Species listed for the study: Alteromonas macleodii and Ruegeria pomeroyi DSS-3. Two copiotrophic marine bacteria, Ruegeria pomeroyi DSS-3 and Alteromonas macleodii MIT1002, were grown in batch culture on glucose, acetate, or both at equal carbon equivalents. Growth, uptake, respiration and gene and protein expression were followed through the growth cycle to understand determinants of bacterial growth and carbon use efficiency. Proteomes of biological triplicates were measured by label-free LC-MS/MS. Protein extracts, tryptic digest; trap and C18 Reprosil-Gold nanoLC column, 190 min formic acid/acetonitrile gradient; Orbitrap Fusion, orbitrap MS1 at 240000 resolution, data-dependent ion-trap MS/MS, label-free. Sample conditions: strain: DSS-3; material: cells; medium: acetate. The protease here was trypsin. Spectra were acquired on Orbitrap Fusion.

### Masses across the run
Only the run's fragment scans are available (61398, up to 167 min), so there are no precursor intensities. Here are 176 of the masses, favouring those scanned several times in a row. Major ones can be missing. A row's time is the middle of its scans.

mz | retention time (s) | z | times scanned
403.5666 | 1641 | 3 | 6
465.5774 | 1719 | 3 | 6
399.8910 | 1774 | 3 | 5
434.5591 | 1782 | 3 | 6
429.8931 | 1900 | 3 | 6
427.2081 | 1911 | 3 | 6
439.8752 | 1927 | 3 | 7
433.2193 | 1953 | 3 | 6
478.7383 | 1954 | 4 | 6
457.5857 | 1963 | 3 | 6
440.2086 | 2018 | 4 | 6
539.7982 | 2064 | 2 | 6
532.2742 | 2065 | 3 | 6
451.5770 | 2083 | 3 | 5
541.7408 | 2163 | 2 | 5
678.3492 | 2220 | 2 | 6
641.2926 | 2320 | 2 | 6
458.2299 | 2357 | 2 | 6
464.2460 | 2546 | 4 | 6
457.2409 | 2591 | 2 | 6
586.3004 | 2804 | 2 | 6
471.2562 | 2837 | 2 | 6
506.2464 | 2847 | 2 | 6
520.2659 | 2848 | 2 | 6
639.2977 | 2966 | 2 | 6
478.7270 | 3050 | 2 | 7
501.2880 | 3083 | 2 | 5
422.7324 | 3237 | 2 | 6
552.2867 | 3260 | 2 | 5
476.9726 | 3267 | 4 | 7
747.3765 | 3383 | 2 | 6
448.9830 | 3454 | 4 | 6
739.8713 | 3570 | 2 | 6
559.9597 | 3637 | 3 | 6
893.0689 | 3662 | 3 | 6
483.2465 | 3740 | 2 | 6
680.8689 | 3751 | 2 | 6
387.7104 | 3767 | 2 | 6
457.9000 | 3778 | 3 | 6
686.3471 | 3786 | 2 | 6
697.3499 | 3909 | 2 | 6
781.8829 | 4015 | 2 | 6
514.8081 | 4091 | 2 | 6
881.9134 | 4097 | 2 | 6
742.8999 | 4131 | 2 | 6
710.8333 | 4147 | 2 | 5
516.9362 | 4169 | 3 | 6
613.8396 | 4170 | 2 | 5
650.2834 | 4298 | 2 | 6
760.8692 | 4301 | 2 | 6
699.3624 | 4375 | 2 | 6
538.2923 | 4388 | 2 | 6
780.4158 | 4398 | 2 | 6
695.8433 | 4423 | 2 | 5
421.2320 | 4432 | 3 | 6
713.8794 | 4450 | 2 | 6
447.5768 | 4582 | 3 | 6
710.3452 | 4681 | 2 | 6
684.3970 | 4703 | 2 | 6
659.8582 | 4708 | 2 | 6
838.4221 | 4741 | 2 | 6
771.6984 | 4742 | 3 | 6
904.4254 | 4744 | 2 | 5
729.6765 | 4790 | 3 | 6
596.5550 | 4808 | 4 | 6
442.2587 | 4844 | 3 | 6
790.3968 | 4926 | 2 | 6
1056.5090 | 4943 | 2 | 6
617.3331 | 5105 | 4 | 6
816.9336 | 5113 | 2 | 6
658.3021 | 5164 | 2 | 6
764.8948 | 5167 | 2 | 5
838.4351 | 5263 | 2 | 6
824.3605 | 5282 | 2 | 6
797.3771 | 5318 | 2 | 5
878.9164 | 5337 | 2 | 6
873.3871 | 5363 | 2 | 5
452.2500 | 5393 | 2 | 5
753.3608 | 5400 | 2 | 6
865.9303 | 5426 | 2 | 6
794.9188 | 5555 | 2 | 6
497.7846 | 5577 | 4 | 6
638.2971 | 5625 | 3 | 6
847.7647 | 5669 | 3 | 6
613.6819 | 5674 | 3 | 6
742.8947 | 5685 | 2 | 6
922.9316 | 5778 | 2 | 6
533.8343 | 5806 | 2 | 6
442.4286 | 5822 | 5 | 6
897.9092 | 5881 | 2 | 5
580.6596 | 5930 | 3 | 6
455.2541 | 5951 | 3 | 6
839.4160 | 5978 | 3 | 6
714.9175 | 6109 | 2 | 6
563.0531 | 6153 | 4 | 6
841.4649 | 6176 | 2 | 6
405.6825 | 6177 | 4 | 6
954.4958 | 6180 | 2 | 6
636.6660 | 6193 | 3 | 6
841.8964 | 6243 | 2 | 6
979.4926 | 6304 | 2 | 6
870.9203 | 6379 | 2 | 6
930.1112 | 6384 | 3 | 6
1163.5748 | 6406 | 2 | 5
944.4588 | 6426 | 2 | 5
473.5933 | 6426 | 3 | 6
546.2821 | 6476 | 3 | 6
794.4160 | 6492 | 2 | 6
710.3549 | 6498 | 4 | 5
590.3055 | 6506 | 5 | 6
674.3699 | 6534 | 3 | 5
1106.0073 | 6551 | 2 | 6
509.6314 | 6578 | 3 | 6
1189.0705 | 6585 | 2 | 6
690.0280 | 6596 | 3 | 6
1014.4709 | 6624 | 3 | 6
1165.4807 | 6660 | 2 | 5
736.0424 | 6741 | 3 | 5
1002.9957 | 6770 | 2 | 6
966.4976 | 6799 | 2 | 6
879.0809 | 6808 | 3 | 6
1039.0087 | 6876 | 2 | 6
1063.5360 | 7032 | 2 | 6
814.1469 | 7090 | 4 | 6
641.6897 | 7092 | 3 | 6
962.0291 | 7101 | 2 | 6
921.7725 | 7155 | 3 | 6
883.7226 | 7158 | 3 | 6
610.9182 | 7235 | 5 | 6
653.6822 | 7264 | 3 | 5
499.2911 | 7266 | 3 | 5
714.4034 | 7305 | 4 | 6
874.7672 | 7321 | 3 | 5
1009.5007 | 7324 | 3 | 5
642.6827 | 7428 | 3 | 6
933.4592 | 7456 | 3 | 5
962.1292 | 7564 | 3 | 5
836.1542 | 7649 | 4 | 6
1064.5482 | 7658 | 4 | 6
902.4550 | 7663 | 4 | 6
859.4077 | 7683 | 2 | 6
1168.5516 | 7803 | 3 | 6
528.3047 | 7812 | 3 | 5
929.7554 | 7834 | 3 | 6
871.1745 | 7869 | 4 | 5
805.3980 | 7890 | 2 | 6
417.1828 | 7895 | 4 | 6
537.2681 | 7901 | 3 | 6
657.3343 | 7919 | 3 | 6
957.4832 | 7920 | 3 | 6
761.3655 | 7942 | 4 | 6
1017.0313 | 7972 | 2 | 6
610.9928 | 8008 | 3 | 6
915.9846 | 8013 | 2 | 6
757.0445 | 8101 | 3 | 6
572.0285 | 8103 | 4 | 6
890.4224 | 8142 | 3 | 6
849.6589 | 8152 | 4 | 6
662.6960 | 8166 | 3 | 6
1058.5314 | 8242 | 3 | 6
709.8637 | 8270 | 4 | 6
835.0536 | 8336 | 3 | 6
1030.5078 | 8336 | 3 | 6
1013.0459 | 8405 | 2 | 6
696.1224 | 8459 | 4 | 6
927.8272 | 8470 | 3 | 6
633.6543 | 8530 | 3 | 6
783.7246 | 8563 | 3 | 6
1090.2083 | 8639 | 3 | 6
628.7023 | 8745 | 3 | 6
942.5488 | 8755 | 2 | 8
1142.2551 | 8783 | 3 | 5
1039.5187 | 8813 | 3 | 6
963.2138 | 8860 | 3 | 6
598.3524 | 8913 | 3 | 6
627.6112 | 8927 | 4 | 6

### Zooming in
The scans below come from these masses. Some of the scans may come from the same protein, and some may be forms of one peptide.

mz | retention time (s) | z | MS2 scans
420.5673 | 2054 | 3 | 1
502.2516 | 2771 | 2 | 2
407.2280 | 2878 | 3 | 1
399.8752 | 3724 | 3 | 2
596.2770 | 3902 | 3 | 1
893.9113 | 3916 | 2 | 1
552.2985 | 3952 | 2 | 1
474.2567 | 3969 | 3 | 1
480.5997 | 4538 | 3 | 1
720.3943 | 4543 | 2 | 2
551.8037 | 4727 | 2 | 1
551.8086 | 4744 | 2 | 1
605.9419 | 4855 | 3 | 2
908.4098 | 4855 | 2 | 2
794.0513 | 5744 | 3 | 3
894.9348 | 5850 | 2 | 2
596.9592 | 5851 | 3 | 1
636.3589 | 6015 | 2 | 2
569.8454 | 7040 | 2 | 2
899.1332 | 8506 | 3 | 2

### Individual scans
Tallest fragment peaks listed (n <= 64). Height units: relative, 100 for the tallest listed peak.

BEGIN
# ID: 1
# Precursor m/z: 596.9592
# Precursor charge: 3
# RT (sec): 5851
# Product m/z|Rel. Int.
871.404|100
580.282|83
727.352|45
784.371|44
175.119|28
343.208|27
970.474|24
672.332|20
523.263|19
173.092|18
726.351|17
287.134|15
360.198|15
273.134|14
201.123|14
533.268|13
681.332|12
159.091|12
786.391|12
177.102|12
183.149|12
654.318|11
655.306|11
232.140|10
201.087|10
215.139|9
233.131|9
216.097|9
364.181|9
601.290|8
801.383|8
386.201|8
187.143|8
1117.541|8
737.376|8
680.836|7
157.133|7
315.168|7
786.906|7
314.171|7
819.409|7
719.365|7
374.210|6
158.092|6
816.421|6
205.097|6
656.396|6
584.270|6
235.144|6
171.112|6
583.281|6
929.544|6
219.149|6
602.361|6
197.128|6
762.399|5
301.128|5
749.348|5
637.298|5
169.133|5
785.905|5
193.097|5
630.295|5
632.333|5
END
Candidates, best first: {"ATGGVTNAFVSGFGYQGR": "99%"}
From: Adenine deaminase (ade, Q5LM18)
Annotated peaks:
- y1, 175.119
- y2, 232.140
- y3, 360.198
- y4, 523.263
- y5, 580.282
- y6, 727.352
- y6^2+, 364.181
- y7, 784.371
- y8, 871.404
- y9, 970.474
- y10, 1117.541
- b2, 173.092
- b4, 287.134
- b5, 386.201
- b7, 601.290
- b8, 672.332
- y1-17, 158.092
- b7-18, 583.281
- b7-17, 584.270
- b8-18, 654.318
- b8-17, 655.306
- b9-18, 801.383
- int(GF-28), 177.102
- int(VT), 201.123
- int(GF), 205.097
- int(TN), 216.097
- int(VTN), 315.168

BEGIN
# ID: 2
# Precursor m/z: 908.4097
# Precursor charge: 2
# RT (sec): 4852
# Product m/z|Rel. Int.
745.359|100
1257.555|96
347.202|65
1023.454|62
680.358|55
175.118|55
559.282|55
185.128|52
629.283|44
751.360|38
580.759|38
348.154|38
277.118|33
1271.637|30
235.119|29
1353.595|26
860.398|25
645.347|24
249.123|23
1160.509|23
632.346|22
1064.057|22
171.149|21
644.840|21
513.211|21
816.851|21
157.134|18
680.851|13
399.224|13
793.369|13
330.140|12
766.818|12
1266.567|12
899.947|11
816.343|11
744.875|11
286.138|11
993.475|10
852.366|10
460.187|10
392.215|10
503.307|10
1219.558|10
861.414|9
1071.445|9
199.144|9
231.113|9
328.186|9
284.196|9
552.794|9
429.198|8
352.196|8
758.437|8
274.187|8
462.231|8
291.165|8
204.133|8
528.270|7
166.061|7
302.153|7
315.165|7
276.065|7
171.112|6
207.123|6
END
Candidates, best first: {"IAVDC(+57.02)PHYDWPDTAR": "99%"}
From: Adenine deaminase (ade, Q5LM18)
Annotated peaks:
- y1, 175.118
- y3, 347.202
- y4, 462.231
- y5, 559.282
- y6, 745.359
- y7, 860.398
- y8, 1023.454
- y9, 1160.509
- y9^2+, 580.759
- y12^2+, 766.818
- y13^2+, 816.343
- b2, 185.128
- b3, 284.196
- b4, 399.224
- b7, 793.369
- b9, 1071.445
- a2, 157.134
- int(AV), 171.112
- int(PH-28), 207.123
- int(PH), 235.119
- int(DC(+57.02)), 276.065
- int(AVD), 286.138
- int(PHYD), 513.211
- y13^2+ isotope, 816.851

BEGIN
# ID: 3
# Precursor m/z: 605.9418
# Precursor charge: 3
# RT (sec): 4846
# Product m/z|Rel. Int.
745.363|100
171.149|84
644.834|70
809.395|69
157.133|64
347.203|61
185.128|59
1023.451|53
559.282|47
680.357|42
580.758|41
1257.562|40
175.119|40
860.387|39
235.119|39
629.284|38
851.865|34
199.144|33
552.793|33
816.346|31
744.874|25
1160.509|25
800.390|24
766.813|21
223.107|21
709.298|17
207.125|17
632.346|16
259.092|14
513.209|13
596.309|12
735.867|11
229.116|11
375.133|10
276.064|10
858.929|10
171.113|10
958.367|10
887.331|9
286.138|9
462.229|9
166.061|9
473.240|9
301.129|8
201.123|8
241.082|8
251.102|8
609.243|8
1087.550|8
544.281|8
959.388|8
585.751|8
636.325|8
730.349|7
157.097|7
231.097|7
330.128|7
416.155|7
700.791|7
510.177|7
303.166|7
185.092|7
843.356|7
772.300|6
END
The same neutral mass as scan 2, at another charge and at about the same time. Shared peaks include that scan's y5, y6, y7, y8, y9, y9^2+, y12^2+ and y13^2+.
Candidates, best first: {"IAVDC(+57.02)PHYDWPDTAR": "99%"}
From: Adenine deaminase (ade, Q5LM18)
Annotated peaks:
- y1, 175.119
- y3, 347.203
- y4, 462.229
- y5, 559.282
- y6, 745.363
- y7, 860.387
- y8, 1023.451
- y9, 1160.509
- y9^2+, 580.758
- y10, 1257.562
- y11^2+, 709.298
- y12^2+, 766.813
- y13^2+, 816.346
- y14^2+, 851.865
- b2, 185.128
- y4-17^2+, 223.107
- y7-17, 843.356
- y11-17^2+, 700.791
- a2, 157.133
- int(AV), 171.113
- int(PH-28), 207.125
- int(PH), 235.119
- int(DC(+57.02)), 276.064
- int(AVD), 286.138
- int(HY), 301.129
- int(VDC(+57.02)), 375.133
- int(HYD), 416.155
- int(DC(+57.02)PH), 510.177
- int(PHYD), 513.209

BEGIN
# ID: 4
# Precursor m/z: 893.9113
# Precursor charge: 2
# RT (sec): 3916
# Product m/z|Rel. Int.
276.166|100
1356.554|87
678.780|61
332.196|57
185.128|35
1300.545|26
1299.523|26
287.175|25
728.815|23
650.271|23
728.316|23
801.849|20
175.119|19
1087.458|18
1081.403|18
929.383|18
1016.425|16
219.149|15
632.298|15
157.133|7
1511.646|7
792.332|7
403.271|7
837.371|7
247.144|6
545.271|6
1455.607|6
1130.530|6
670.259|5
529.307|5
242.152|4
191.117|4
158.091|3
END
Candidates, best first: {"IAFVGPDASHC(+57.02)SGPDTR": "99%"}
From: Adenine deaminase (ade, Q5LM18)
Annotated peaks:
- y1, 175.119
- y2, 276.166
- y5, 545.271
- y6, 632.298
- y7, 792.332
- y8, 929.383
- y9, 1016.425
- y10, 1087.458
- y12, 1299.523
- y12^2+, 650.271
- y13, 1356.554
- y13^2+, 678.780
- y14, 1455.607
- y14^2+, 728.316
- y15^2+, 801.849
- y16^2+, 837.371
- b2, 185.128
- b3, 332.196
- b15, 1511.646
- y1-17, 158.091
- a2, 157.133
- int(FV-28), 219.149
- int(FV), 247.144
- y14^2+ isotope, 728.815

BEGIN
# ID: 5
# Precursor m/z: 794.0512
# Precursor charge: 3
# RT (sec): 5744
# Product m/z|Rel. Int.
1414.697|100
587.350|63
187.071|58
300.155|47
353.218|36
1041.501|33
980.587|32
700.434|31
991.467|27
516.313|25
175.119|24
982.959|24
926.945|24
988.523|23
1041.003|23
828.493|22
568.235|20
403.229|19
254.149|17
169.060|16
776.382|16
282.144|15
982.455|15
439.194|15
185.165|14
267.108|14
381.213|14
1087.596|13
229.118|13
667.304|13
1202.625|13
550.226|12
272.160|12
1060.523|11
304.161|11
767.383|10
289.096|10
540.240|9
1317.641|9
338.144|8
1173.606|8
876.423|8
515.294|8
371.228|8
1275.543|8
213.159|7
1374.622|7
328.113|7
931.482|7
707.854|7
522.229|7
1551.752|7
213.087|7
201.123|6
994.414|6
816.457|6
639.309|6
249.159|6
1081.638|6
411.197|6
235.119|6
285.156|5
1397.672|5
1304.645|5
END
Candidates, best first: {"EGLVETAEHPDDVC(+57.02)QIALVER": "99%"}
From: Adenine deaminase (ade, Q5LM18)
Annotated peaks:
- y1, 175.119
- y2, 304.161
- y3, 403.229
- y4, 516.313
- y5, 587.350
- y6, 700.434
- y7, 828.493
- y8, 988.523
- y9, 1087.596
- y10, 1202.625
- y11, 1317.641
- y12, 1414.697
- y12^2+, 707.854
- y13, 1551.752
- y13^2+, 776.382
- y15^2+, 876.423
- y16^2+, 926.945
- y17^2+, 991.467
- y18^2+, 1041.003
- b2, 187.071
- b3, 300.155
- y12-17, 1397.672
- y13-18^2+, 767.383
- y17-18^2+, 982.455
- y17-17^2+, 982.959
- b2-18, 169.060
- b3-18, 282.144
- b4-18, 381.213
- b12-18, 1275.543
- b13-18, 1374.622
- a3, 272.160
- int(LV-28), 185.165
- int(VE-28), 201.123
- int(PD), 213.087
- int(LV), 213.159
- int(VE), 229.118
- int(HP), 235.119
- int(EH), 267.108
- int(C(+57.02)Q), 289.096
- int(PDD), 328.113
- int(AEH), 338.144
- int(TAEH), 439.194
- y18^2+ isotope, 1041.501

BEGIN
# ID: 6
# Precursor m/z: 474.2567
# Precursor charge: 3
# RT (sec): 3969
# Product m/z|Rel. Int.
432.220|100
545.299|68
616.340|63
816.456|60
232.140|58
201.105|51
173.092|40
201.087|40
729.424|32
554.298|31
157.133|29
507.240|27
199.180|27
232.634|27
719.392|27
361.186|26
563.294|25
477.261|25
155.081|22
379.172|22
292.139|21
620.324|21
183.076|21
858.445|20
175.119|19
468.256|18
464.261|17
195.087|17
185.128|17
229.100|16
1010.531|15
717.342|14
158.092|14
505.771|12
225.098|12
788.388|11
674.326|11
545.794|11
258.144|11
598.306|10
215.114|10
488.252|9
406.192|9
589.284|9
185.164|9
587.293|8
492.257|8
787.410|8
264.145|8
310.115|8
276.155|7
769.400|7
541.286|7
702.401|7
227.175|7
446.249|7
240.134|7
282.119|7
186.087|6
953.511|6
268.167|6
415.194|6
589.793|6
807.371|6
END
Candidates, best first: {"EALPGHSIAIAEGR": "99%"}
From: Adenine deaminase (ade, Q5LM18)
Annotated peaks:
- y1, 175.119
- y2, 232.140
- y3, 361.186
- y4, 432.220
- y5, 545.299
- y6, 616.340
- y7, 729.424
- y8, 816.456
- y9, 953.511
- y9^2+, 477.261
- y10, 1010.531
- y10^2+, 505.771
- y11^2+, 554.298
- b2, 201.087
- y1-17, 158.092
- y2-17, 215.114
- y4-17, 415.194
- b2-18, 183.076
- b6-18, 587.293
- b7-18, 674.326
- b8-18, 787.410
- b9-18, 858.445
- a2, 173.092
- parent-18^3+, 468.256
- int(PG), 155.081
- int(AL-28), 157.133
- int(AL), 185.128
- int(GH), 195.087
- int(HS), 225.098
- int(LPG), 268.167
- int(GHS), 282.119
- int(PGH), 292.139
- int(PGHS), 379.172
- int(PGHSI), 492.257
- int(PGHSIA), 563.294

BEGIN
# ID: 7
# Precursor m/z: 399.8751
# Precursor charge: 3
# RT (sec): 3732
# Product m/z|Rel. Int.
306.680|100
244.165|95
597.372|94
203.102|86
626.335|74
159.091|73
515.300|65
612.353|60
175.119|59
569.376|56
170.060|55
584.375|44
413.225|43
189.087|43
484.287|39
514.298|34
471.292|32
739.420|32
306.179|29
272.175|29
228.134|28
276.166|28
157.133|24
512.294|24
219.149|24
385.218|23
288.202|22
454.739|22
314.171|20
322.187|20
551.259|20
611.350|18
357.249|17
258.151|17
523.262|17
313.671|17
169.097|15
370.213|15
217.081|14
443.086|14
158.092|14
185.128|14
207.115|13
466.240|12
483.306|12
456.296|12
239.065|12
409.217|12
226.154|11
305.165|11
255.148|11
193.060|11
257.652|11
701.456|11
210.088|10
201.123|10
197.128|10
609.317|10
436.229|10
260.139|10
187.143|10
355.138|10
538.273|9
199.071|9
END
Candidates, best first: {"NGTWINVHTR": "99%"}
From: Adenine deaminase (ade, Q5LM18)
Annotated peaks:
- y1, 175.119
- y2, 276.166
- y3, 413.225
- y3^2+, 207.115
- y4, 512.294
- y5, 626.335
- y5^2+, 313.671
- y6, 739.420
- y6^2+, 370.213
- y1-17, 158.092
- y7-17^2+, 454.739
- imm W, 159.091

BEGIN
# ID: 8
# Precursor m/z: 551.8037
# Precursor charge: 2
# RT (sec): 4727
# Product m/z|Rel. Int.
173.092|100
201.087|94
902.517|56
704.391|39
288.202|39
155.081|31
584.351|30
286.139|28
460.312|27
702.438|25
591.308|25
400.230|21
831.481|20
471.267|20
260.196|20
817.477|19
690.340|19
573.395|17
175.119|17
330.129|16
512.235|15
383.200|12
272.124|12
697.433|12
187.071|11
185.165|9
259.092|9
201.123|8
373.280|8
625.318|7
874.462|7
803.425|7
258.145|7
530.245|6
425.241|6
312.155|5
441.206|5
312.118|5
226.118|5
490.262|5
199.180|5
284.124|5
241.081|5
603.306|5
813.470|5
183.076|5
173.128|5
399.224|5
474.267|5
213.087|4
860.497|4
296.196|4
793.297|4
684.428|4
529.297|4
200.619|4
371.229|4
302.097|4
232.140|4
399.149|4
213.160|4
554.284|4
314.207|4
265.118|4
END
Candidates, best first: {"ADVILTSDLR": "90%"}
From: Adenine deaminase (ade, Q5LM18)
Annotated peaks:
- y1, 175.119
- y2, 288.202
- y4, 490.262
- y5, 591.308
- y6, 704.391
- y7, 817.477
- b2, 187.071
- b3, 286.139
- b4, 399.224
- a3, 258.145
- a4, 371.229
Looks chimeric with: AEAEEISILK, charge 2, m/z 551.80; its peaks: b2 201.087, y2 260.196, b3 272.124, y3 373.280, y4 460.312, y5 573.395, y6 702.438, y7 831.481, y8 902.517

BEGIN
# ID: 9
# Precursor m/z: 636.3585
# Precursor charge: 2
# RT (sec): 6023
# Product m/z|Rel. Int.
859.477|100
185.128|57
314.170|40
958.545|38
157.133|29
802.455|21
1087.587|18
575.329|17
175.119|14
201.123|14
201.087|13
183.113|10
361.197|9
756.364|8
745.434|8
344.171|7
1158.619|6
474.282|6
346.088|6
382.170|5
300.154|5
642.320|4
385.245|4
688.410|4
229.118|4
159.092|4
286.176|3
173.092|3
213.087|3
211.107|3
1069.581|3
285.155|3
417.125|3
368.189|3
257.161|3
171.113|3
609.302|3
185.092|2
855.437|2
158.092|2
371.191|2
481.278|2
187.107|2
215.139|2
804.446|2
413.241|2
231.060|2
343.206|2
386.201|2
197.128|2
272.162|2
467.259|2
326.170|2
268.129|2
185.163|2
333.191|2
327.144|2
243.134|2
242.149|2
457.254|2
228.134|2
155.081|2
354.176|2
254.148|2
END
Candidates, best first: {"LAEVGGGITIWR": "99%"}
From: Adenine deaminase (ade, Q5LM18)
Annotated peaks:
- y1, 175.119
- y2, 361.197
- y3, 474.282
- y4, 575.329
- y5, 688.410
- y6, 745.434
- y7, 802.455
- y8, 859.477
- y9, 958.545
- y10, 1087.587
- y11, 1158.619
- b2, 185.128
- b3, 314.170
- b4, 413.241
- y1-17, 158.092
- y2-17, 344.171
- y3-17, 457.254
- y10-18, 1069.581
- a2, 157.133
- a3, 286.176
- a4, 385.245
- int(GI), 171.113
- int(AE-28), 173.092
- int(IT-18), 197.128
- int(AE), 201.087
- int(EV-28), 201.123
- int(EV-18), 211.107
- int(IT), 215.139
- int(GGI), 228.134
- int(EV), 229.118
- int(GIT-18), 254.148
- int(GIT), 272.162
- int(GGGI), 285.155
- int(AEV), 300.154
- imm W, 159.092

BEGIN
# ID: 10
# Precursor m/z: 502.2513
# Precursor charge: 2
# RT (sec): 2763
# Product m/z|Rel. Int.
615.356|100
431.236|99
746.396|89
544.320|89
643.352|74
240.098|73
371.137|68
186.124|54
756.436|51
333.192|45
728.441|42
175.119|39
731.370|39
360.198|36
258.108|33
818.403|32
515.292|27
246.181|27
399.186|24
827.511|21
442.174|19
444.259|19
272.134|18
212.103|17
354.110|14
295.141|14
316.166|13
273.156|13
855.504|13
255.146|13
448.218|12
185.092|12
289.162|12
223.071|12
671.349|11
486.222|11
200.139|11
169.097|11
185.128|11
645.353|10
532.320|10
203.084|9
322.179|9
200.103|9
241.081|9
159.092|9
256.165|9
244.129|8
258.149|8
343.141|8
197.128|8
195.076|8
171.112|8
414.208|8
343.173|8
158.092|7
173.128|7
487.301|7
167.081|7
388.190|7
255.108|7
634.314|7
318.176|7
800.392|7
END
Candidates, best first: {"EQMALAANR": "99%"}
From: Adenine deaminase (ade, Q5LM18)
Annotated peaks:
- y1, 175.119
- y2, 289.162
- y3, 360.198
- y4, 431.236
- y5, 544.320
- y6, 615.356
- y7, 746.396
- b2, 258.108
- y1-17, 158.092
- y2-17, 272.134
- y3-17, 343.173
- y4-17, 414.208
- b2-18, 240.098
- b2-17, 241.081
- b3-18, 371.137
- b4-18, 442.174
- int(AL), 185.128
- int(MA), 203.084
- int(ALA), 256.165
- int(MAL), 316.166

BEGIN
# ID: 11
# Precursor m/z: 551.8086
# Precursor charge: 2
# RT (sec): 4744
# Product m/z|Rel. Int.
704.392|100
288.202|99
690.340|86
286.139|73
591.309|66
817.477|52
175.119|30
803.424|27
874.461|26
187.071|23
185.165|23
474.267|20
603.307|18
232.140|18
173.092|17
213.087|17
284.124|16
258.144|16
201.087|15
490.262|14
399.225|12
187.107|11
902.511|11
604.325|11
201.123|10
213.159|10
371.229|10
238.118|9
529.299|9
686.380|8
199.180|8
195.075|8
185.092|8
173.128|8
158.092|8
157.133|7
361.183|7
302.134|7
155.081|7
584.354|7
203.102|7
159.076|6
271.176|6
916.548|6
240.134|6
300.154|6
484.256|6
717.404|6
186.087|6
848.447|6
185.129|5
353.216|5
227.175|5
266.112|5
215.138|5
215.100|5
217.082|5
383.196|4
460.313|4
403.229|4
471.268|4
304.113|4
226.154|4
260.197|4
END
The same precursor as scan 8 and at about the same time. Recurring here: that scan's b3, b4, y1, y2, y4, y5, y6 and y7.
Candidates, best first: {"ADVILTSDLR": "99%"}
From: Adenine deaminase (ade, Q5LM18)
Annotated peaks:
- y1, 175.119
- y2, 288.202
- y3, 403.229
- y4, 490.262
- y5, 591.309
- y6, 704.392
- y7, 817.477
- y8, 916.548
- b2, 187.071
- b3, 286.139
- b4, 399.225
- y1-17, 158.092
- y2-17, 271.176
- y6-18, 686.380
- a2, 159.076
- a3, 258.144
- a4, 371.229
- int(VI-28), 185.165
- int(DV-28), 187.107
- int(IL-28), 199.180
- int(VI), 213.159
- int(DV), 215.100
- int(LT), 215.138
- int(IL), 227.175
- int(TSD), 304.113

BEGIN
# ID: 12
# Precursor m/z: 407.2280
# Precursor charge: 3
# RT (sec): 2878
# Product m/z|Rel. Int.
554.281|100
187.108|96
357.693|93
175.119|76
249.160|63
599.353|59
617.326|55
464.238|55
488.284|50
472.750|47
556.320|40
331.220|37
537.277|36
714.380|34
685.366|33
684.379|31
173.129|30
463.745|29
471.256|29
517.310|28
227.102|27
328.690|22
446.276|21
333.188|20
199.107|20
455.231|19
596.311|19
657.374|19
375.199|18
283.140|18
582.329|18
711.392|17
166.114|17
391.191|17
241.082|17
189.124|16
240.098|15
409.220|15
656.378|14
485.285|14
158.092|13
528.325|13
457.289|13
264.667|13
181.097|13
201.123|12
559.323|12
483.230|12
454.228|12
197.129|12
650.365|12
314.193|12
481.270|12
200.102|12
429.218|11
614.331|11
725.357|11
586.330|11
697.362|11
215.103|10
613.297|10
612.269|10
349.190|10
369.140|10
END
Candidates, best first: {"GTVHLGHALSAR via the M+1 peak": "85%", "other": "15%"}
From: Adenine deaminase (ade, Q5LM18)
Annotated peaks:
- y1, 175.119
- y3, 333.188
- y4, 446.276
- y5, 517.310
- y7, 711.392
- y9^2+, 481.270
- y1-17, 158.092

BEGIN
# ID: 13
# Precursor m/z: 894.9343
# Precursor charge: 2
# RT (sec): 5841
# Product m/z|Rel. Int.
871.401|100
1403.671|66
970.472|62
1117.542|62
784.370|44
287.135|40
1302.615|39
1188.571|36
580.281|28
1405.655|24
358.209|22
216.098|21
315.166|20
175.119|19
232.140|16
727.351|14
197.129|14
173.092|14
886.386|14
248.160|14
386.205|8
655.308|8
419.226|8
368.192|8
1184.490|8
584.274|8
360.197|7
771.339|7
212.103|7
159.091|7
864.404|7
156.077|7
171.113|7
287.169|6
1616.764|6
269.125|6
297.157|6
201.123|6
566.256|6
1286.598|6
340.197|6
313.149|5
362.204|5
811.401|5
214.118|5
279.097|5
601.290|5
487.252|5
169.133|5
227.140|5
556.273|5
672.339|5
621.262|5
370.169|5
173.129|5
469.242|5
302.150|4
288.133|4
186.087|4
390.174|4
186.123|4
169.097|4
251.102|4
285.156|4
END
Same neutral mass as scan 1, at another charge and at about the same time. Recurring here: scan 1's y2, y3, y5, y6, y7, y8, y9 and y10.
Candidates, best first: {"ATGGVTNAFVSGFGYQGR": "99%"}
From: Adenine deaminase (ade, Q5LM18)
Annotated peaks:
- y1, 175.119
- y2, 232.140
- y3, 360.197
- y5, 580.281
- y6, 727.351
- y7, 784.370
- y8, 871.401
- y9, 970.472
- y10, 1117.542
- y11, 1188.571
- y12, 1302.615
- y13, 1403.671
- y16, 1616.764
- b2, 173.092
- b4, 287.135
- b5, 386.205
- b6, 487.252
- b7, 601.290
- b8, 672.339
- b3-18, 212.103
- b4-18, 269.125
- b5-18, 368.192
- b6-18, 469.242
- b7-17, 584.274
- b8-17, 655.308
- a5, 358.209
- int(VT-28), 173.129
- int(NA), 186.087
- int(VT), 201.123
- int(GGV), 214.118
- int(TN), 216.098
- int(VTN-18), 297.157
- int(VTN), 315.166

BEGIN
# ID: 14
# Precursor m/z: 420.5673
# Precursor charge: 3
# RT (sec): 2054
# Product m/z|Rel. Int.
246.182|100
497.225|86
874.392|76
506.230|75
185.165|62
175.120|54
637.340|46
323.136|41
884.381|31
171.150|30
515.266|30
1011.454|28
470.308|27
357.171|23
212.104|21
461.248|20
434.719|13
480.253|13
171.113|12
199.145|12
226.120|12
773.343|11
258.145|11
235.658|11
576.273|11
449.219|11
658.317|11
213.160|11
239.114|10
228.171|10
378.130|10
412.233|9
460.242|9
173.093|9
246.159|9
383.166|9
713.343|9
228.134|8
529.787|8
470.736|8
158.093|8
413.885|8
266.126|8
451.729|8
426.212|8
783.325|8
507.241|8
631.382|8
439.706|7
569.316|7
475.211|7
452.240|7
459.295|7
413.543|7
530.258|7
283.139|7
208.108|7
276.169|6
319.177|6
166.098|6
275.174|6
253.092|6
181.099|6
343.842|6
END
Candidates, best first: {"LVQPNAPQHQK": "90%"}
From: Apolipoprotein N-acyltransferase (cutE, Q5LLL3)
Annotated peaks:
- y2, 275.174
- y3, 412.233
- y5, 637.340
- y5^2+, 319.177
- y8^2+, 460.242
- b2, 213.160
- y2-17, 258.145
- y8-17^2+, 451.729
- a2, 185.165

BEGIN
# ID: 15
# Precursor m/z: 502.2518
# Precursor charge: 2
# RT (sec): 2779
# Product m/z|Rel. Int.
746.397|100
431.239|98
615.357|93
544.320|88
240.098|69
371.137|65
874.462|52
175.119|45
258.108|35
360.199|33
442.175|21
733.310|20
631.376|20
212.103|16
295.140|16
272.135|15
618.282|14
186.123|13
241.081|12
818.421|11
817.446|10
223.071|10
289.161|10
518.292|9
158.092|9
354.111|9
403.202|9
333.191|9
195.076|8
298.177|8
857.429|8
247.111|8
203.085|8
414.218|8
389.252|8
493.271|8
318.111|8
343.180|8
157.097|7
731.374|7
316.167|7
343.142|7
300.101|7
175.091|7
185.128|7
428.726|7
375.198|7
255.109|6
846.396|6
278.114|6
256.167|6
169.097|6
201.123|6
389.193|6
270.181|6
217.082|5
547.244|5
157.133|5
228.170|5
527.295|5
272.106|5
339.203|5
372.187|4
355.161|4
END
Same precursor as scan 10 and at about the same time. Recurring here: scan 10's b2, y1, y2, y3, y4, y5, y6 and y7.
Candidates, best first: {"EQMALAANR": "99%"}
From: Adenine deaminase (ade, Q5LM18)
Annotated peaks:
- y1, 175.119
- y2, 289.161
- y3, 360.199
- y4, 431.239
- y5, 544.320
- y6, 615.357
- y7, 746.397
- y8, 874.462
- b2, 258.108
- y1-17, 158.092
- y2-17, 272.135
- y5-17, 527.295
- y8-17, 857.429
- b2-18, 240.098
- b2-17, 241.081
- b3-18, 371.137
- b4-18, 442.175
- int(AL-28), 157.133
- int(MA-28), 175.091
- int(AL), 185.128
- int(MA), 203.085
- int(ALA), 256.167
- int(MAL), 316.167
Looks chimeric with: KGADIETLR, charge 2, m/z 501.78; its peaks: b2 186.123, b4 372.187, y3 389.252, y4 518.292, y5 631.376, y7 817.446

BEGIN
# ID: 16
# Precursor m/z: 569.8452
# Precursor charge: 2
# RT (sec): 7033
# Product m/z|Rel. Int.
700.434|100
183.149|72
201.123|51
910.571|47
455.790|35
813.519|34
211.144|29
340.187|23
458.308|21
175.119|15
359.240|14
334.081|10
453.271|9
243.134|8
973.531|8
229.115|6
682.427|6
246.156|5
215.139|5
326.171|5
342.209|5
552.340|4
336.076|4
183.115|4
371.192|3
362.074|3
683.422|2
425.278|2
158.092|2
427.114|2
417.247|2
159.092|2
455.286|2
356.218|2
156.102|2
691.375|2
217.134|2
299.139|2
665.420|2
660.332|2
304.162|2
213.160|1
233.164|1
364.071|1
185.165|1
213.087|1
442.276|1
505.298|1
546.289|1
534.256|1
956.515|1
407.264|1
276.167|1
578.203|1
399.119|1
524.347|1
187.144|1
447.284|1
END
Candidates, best first: {"DLPIELVIAR": "99%"}
From: Adenine deaminase (ade, Q5LM18)
Annotated peaks:
- y1, 175.119
- y2, 246.156
- y3, 359.240
- y4, 458.308
- y6, 700.434
- y7, 813.519
- y7^2+, 407.264
- y8, 910.571
- y8^2+, 455.790
- b2, 229.115
- b3, 326.171
- y1-17, 158.092
- y3-17, 342.209
- y6-18, 682.427
- a2, 201.123
- int(LP-28), 183.149
- int(LV-28), 185.165
- int(LP), 211.144
- int(LV), 213.160
- int(IE-28), 215.139
- int(IE), 243.134
- int(PIE), 340.187
- int(IEL), 356.218
- int(LPIE), 453.271
- int(IELV), 455.286
- int(PIELV), 552.340
- int(PIELVI), 665.420

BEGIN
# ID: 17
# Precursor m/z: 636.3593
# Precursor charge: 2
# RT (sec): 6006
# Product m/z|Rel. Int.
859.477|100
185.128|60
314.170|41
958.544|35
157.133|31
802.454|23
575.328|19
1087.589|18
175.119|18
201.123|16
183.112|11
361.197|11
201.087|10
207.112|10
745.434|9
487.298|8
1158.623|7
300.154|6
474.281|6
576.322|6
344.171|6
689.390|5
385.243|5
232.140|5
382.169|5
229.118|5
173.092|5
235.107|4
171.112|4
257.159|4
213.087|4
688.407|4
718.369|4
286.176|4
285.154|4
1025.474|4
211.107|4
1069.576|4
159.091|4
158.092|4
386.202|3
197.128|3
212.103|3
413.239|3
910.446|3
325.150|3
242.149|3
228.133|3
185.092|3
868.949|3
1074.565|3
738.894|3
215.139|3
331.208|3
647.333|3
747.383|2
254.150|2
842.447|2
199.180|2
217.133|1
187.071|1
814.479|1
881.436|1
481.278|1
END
The same precursor as scan 9 and at about the same time. The peaks in common include scan 9's y4, y5, y6, y7, y8, y9, y10 and y11.
Candidates, best first: {"LAEVGGGITIWR": "99%"}
From: Adenine deaminase (ade, Q5LM18)
Annotated peaks:
- y1, 175.119
- y2, 361.197
- y3, 474.281
- y4, 575.328
- y5, 688.407
- y6, 745.434
- y7, 802.454
- y8, 859.477
- y9, 958.544
- y10, 1087.589
- y11, 1158.623
- b2, 185.128
- b3, 314.170
- b4, 413.239
- y1-17, 158.092
- y2-17, 344.171
- y8-17, 842.447
- y10-18, 1069.576
- a2, 157.133
- a3, 286.176
- a4, 385.243
- int(GI), 171.112
- int(AE-28), 173.092
- int(IT-18), 197.128
- int(AE), 201.087
- int(EV-28), 201.123
- int(EV-18), 211.107
- int(IT), 215.139
- int(GGI), 228.133
- int(EV), 229.118
- int(GGGI), 285.154
- int(AEV), 300.154
- imm W, 159.091

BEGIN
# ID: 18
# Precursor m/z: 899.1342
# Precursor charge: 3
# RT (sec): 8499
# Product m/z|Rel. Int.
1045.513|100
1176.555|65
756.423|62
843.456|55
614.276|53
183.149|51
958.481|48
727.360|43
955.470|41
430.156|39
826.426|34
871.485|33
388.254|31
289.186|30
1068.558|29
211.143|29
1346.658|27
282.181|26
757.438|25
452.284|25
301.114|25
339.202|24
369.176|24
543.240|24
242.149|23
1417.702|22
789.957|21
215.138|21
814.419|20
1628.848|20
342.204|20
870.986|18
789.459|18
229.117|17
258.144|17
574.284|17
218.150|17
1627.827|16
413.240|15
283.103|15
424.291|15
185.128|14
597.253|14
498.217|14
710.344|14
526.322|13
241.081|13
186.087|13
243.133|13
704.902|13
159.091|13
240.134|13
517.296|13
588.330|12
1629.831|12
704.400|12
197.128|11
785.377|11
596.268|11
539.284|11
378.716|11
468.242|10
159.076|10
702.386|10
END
Candidates, best first: {"DGQELALVELPIAGLMSDSPAAEVAAK": "99%"}
From: Adenine deaminase (ade, Q5LM18)
Annotated peaks:
- y2, 218.150
- y3, 289.186
- y4, 388.254
- y5, 517.296
- y6, 588.330
- y8, 756.423
- y8^2+, 378.716
- y9, 843.456
- y10, 958.481
- y11, 1045.513
- y12, 1176.555
- y14, 1346.658
- y15, 1417.702
- y17, 1627.827
- y17^2+, 814.419
- b3, 301.114
- b4, 430.156
- b5, 543.240
- b6, 614.276
- b7, 727.360
- b8, 826.426
- b9, 955.470
- b10, 1068.558
- b3-18, 283.103
- b6-18, 596.268
- b6-17, 597.253
- int(LP-28), 183.149
- int(LA), 185.128
- int(GQ), 186.087
- int(LP), 211.143
- int(EL-28), 215.138
- int(VE), 229.117
- int(PAA), 240.134
- int(IAG), 242.149
- int(EL), 243.133
- int(PIA), 282.181
- int(PIAG), 339.202
- int(LVE), 342.204
- int(PAAE), 369.176
- int(ALVE), 413.240
- int(PIAGL), 452.284
- int(PAAEV), 468.242
- int(PAAEVA), 539.284

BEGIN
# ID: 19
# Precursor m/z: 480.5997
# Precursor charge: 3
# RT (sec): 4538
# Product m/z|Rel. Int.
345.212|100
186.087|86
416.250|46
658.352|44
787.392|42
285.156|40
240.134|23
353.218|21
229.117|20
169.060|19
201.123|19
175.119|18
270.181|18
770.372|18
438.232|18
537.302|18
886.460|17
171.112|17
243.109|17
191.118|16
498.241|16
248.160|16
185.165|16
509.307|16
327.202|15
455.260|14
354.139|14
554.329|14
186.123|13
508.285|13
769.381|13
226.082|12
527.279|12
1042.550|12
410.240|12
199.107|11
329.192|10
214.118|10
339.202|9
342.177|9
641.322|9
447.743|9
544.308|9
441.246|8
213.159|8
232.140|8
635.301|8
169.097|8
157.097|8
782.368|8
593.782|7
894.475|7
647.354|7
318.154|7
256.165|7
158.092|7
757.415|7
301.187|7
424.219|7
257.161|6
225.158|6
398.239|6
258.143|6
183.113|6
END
Candidates, best first: {"ANVIGVVENQAPTK": "99%"}
From: Adenine deaminase (ade, Q5LM18)
Annotated peaks:
- y2, 248.160
- y3, 345.212
- y4, 416.250
- y5, 544.308
- y6, 658.352
- y7, 787.392
- y8, 886.460
- y10, 1042.550
- b2, 186.087
- b3, 285.156
- b4, 398.239
- b5, 455.260
- b6, 554.329
- y3-18, 327.202
- y5-17, 527.279
- y6-17, 641.322
- y7-18, 769.381
- y7-17, 770.372
- b2-17, 169.060
- b5-17, 438.232
- b6-17, 537.302
- a2, 158.092
- a3, 257.161
- int(GV), 157.097
- int(AP), 169.097
- int(IG), 171.112
- int(VI-28), 185.165
- int(NV-28), 186.123
- int(PT), 199.107
- int(VE-28), 201.123
- int(VI), 213.159
- int(NV), 214.118
- int(VE), 229.117
- int(NQ), 243.109
- int(GVV), 256.165
- int(VIG), 270.181

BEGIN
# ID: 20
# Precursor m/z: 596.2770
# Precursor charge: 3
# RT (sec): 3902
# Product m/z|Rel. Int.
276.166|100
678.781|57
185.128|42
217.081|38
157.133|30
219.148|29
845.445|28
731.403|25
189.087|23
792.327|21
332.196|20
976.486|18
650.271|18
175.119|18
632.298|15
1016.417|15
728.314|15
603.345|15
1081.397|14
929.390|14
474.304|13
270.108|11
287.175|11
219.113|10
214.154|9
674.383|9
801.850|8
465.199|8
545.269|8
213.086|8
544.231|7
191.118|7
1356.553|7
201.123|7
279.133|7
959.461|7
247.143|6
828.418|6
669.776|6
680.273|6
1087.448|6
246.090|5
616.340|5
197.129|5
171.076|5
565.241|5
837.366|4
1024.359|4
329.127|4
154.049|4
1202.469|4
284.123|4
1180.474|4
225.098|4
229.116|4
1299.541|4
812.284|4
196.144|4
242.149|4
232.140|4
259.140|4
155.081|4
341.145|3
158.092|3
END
The same neutral mass as scan 4, in a different charge state and at about the same time. Recurring here: scan 4's y10, y12, y12^2+, y13, y13^2+, y14^2+, y15^2+ and y16^2+.
Candidates, best first: {"IAFVGPDASHC(+57.02)SGPDTR": "99%"}
From: Adenine deaminase (ade, Q5LM18)
Annotated peaks:
- y1, 175.119
- y2, 276.166
- y5, 545.269
- y6, 632.298
- y7, 792.327
- y8, 929.390
- y8^2+, 465.199
- y9, 1016.417
- y10, 1087.448
- y10^2+, 544.231
- y12, 1299.541
- y12^2+, 650.271
- y13, 1356.553
- y13^2+, 678.781
- y14^2+, 728.314
- y15^2+, 801.850
- y16^2+, 837.366
- b2, 185.128
- b3, 332.196
- y1-17, 158.092
- y2-17, 259.140
- y13-18^2+, 669.776
- a2, 157.133
- int(GP), 155.081
- int(DT-28), 189.087
- int(AF-28), 191.118
- int(PD), 213.086
- int(DT), 217.081
- int(AF), 219.113
- int(FV-28), 219.148
- int(SH), 225.098
- int(FV), 247.143
- int(GPD), 270.108
- int(PDA), 284.123
- int(GPDA), 341.145

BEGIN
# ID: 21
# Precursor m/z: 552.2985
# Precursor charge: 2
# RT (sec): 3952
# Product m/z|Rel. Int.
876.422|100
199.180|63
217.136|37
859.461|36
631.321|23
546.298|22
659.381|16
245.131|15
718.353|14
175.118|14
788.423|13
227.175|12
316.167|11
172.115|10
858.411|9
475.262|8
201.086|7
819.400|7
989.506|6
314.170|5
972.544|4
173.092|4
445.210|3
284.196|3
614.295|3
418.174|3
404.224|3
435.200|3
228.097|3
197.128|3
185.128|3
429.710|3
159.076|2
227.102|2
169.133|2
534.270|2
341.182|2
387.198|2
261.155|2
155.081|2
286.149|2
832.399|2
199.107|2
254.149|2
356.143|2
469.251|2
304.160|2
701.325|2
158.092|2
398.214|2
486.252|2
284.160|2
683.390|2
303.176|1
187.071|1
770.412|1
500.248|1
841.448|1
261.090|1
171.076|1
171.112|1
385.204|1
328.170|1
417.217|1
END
Candidates, best first: {"MLAEIAATQR": "99%"}
From: Adenine deaminase (ade, Q5LM18)
Annotated peaks:
- y1, 175.118
- y2, 303.176
- y3, 404.224
- y4, 475.262
- y5, 546.298
- y6, 659.381
- y7, 788.423
- y8, 859.461
- y9, 972.544
- b2, 245.131
- b3, 316.167
- b4, 445.210
- y1-17, 158.092
- y2-17, 286.149
- y3-17, 387.198
- y7-18, 770.412
- y8-18, 841.448
- a2, 217.136
- a4, 417.217
- int(LAE), 314.170
Looks chimeric with: LIGTSPVMER, charge 2, m/z 551.80; its peaks: b2 227.175, b3 284.196, y2 304.160, y3 435.200, y4 534.270, y5 631.321, y6 718.353, y7 819.400, y8 876.422, y9 989.506

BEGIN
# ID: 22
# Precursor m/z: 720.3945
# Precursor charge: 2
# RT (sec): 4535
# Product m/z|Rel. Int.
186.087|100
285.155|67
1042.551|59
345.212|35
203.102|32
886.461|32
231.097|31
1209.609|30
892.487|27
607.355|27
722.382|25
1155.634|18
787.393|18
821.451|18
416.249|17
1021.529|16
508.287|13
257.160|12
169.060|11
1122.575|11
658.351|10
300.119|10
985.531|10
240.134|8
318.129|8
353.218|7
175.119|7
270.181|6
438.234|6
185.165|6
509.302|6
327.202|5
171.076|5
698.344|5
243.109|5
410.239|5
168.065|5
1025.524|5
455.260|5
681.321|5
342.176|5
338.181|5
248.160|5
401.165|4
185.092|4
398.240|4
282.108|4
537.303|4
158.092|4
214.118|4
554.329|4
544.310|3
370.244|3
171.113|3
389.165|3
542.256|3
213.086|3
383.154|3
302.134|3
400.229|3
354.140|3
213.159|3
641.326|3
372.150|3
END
The same neutral mass as scan 19, in a different charge state and at about the same time. Shared peaks include scan 19's y2, y3, y4, y5, y6, y7, y8 and y10.
Candidates, best first: {"ANVIGVVENQAPTK": "99%"}
From: Adenine deaminase (ade, Q5LM18)
Annotated peaks:
- y2, 248.160
- y3, 345.212
- y4, 416.249
- y5, 544.310
- y6, 658.351
- y7, 787.393
- y8, 886.461
- y9, 985.531
- y10, 1042.551
- y11, 1155.634
- b2, 186.087
- b3, 285.155
- b4, 398.240
- b5, 455.260
- b6, 554.329
- y3-18, 327.202
- y6-17, 641.326
- y10-17, 1025.524
- b2-17, 169.060
- b5-17, 438.234
- b6-17, 537.303
- a2, 158.092
- a3, 257.160
- a4, 370.244
- int(IG), 171.113
- int(VI-28), 185.165
- int(VI), 213.159
- int(NV), 214.118
- int(NQ), 243.109
- int(VIG), 270.181
- int(ENQ-18), 354.140
- int(ENQ), 372.150
Looks chimeric with: TESTEAVDVGLYR, charge 2, m/z 720.35; its peaks: y1 175.119, b2 231.097, b3 318.129, y2 338.181, y4 508.287, y5 607.355, y6 722.382, y7 821.451, y8 892.487, y9 1021.529, y10 1122.575, y11 1209.609

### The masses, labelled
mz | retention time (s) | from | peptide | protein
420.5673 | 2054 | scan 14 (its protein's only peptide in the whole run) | LVQPNAPQHQK | cutE (rests on one peptide)
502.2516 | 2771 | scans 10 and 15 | EQMALAANR | ade
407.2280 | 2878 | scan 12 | GTVHLGHALSAR via the M+1 peak | ade
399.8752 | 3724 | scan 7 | NGTWINVHTR | ade
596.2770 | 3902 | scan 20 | IAFVGPDASHC(+57.02)SGPDTR | ade
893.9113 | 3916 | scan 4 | IAFVGPDASHC(+57.02)SGPDTR | ade
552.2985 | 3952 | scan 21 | MLAEIAATQR | ade
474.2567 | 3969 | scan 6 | EALPGHSIAIAEGR | ade
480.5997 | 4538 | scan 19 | ANVIGVVENQAPTK | ade
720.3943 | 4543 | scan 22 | ANVIGVVENQAPTK | ade
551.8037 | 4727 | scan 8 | ADVILTSDLR | ade
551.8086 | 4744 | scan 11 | ADVILTSDLR | ade
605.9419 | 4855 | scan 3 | IAVDC(+57.02)PHYDWPDTAR | ade
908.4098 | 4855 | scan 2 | IAVDC(+57.02)PHYDWPDTAR | ade
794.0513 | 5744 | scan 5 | EGLVETAEHPDDVC(+57.02)QIALVER | ade
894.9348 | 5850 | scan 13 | ATGGVTNAFVSGFGYQGR | ade
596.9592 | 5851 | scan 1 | ATGGVTNAFVSGFGYQGR | ade
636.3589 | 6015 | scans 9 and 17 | LAEVGGGITIWR | ade
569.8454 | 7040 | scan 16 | DLPIELVIAR | ade
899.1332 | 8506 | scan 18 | DGQELALVELPIAGLMSDSPAAEVAAK | ade

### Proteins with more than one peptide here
- Scans 1, 2, 3, 4, 5, 6, 7, 8, 9, 10, 11, 12, 13, 15, 16, 17, 18, 19, 20, 21 and 22: 14 peptides of Adenine deaminase (ade, Q5LM18). These scans cover residues 32-72, 198-207, 345-364, 374-400, 415-428, 438-458, 461-478 and 500-547 of its 603 residues.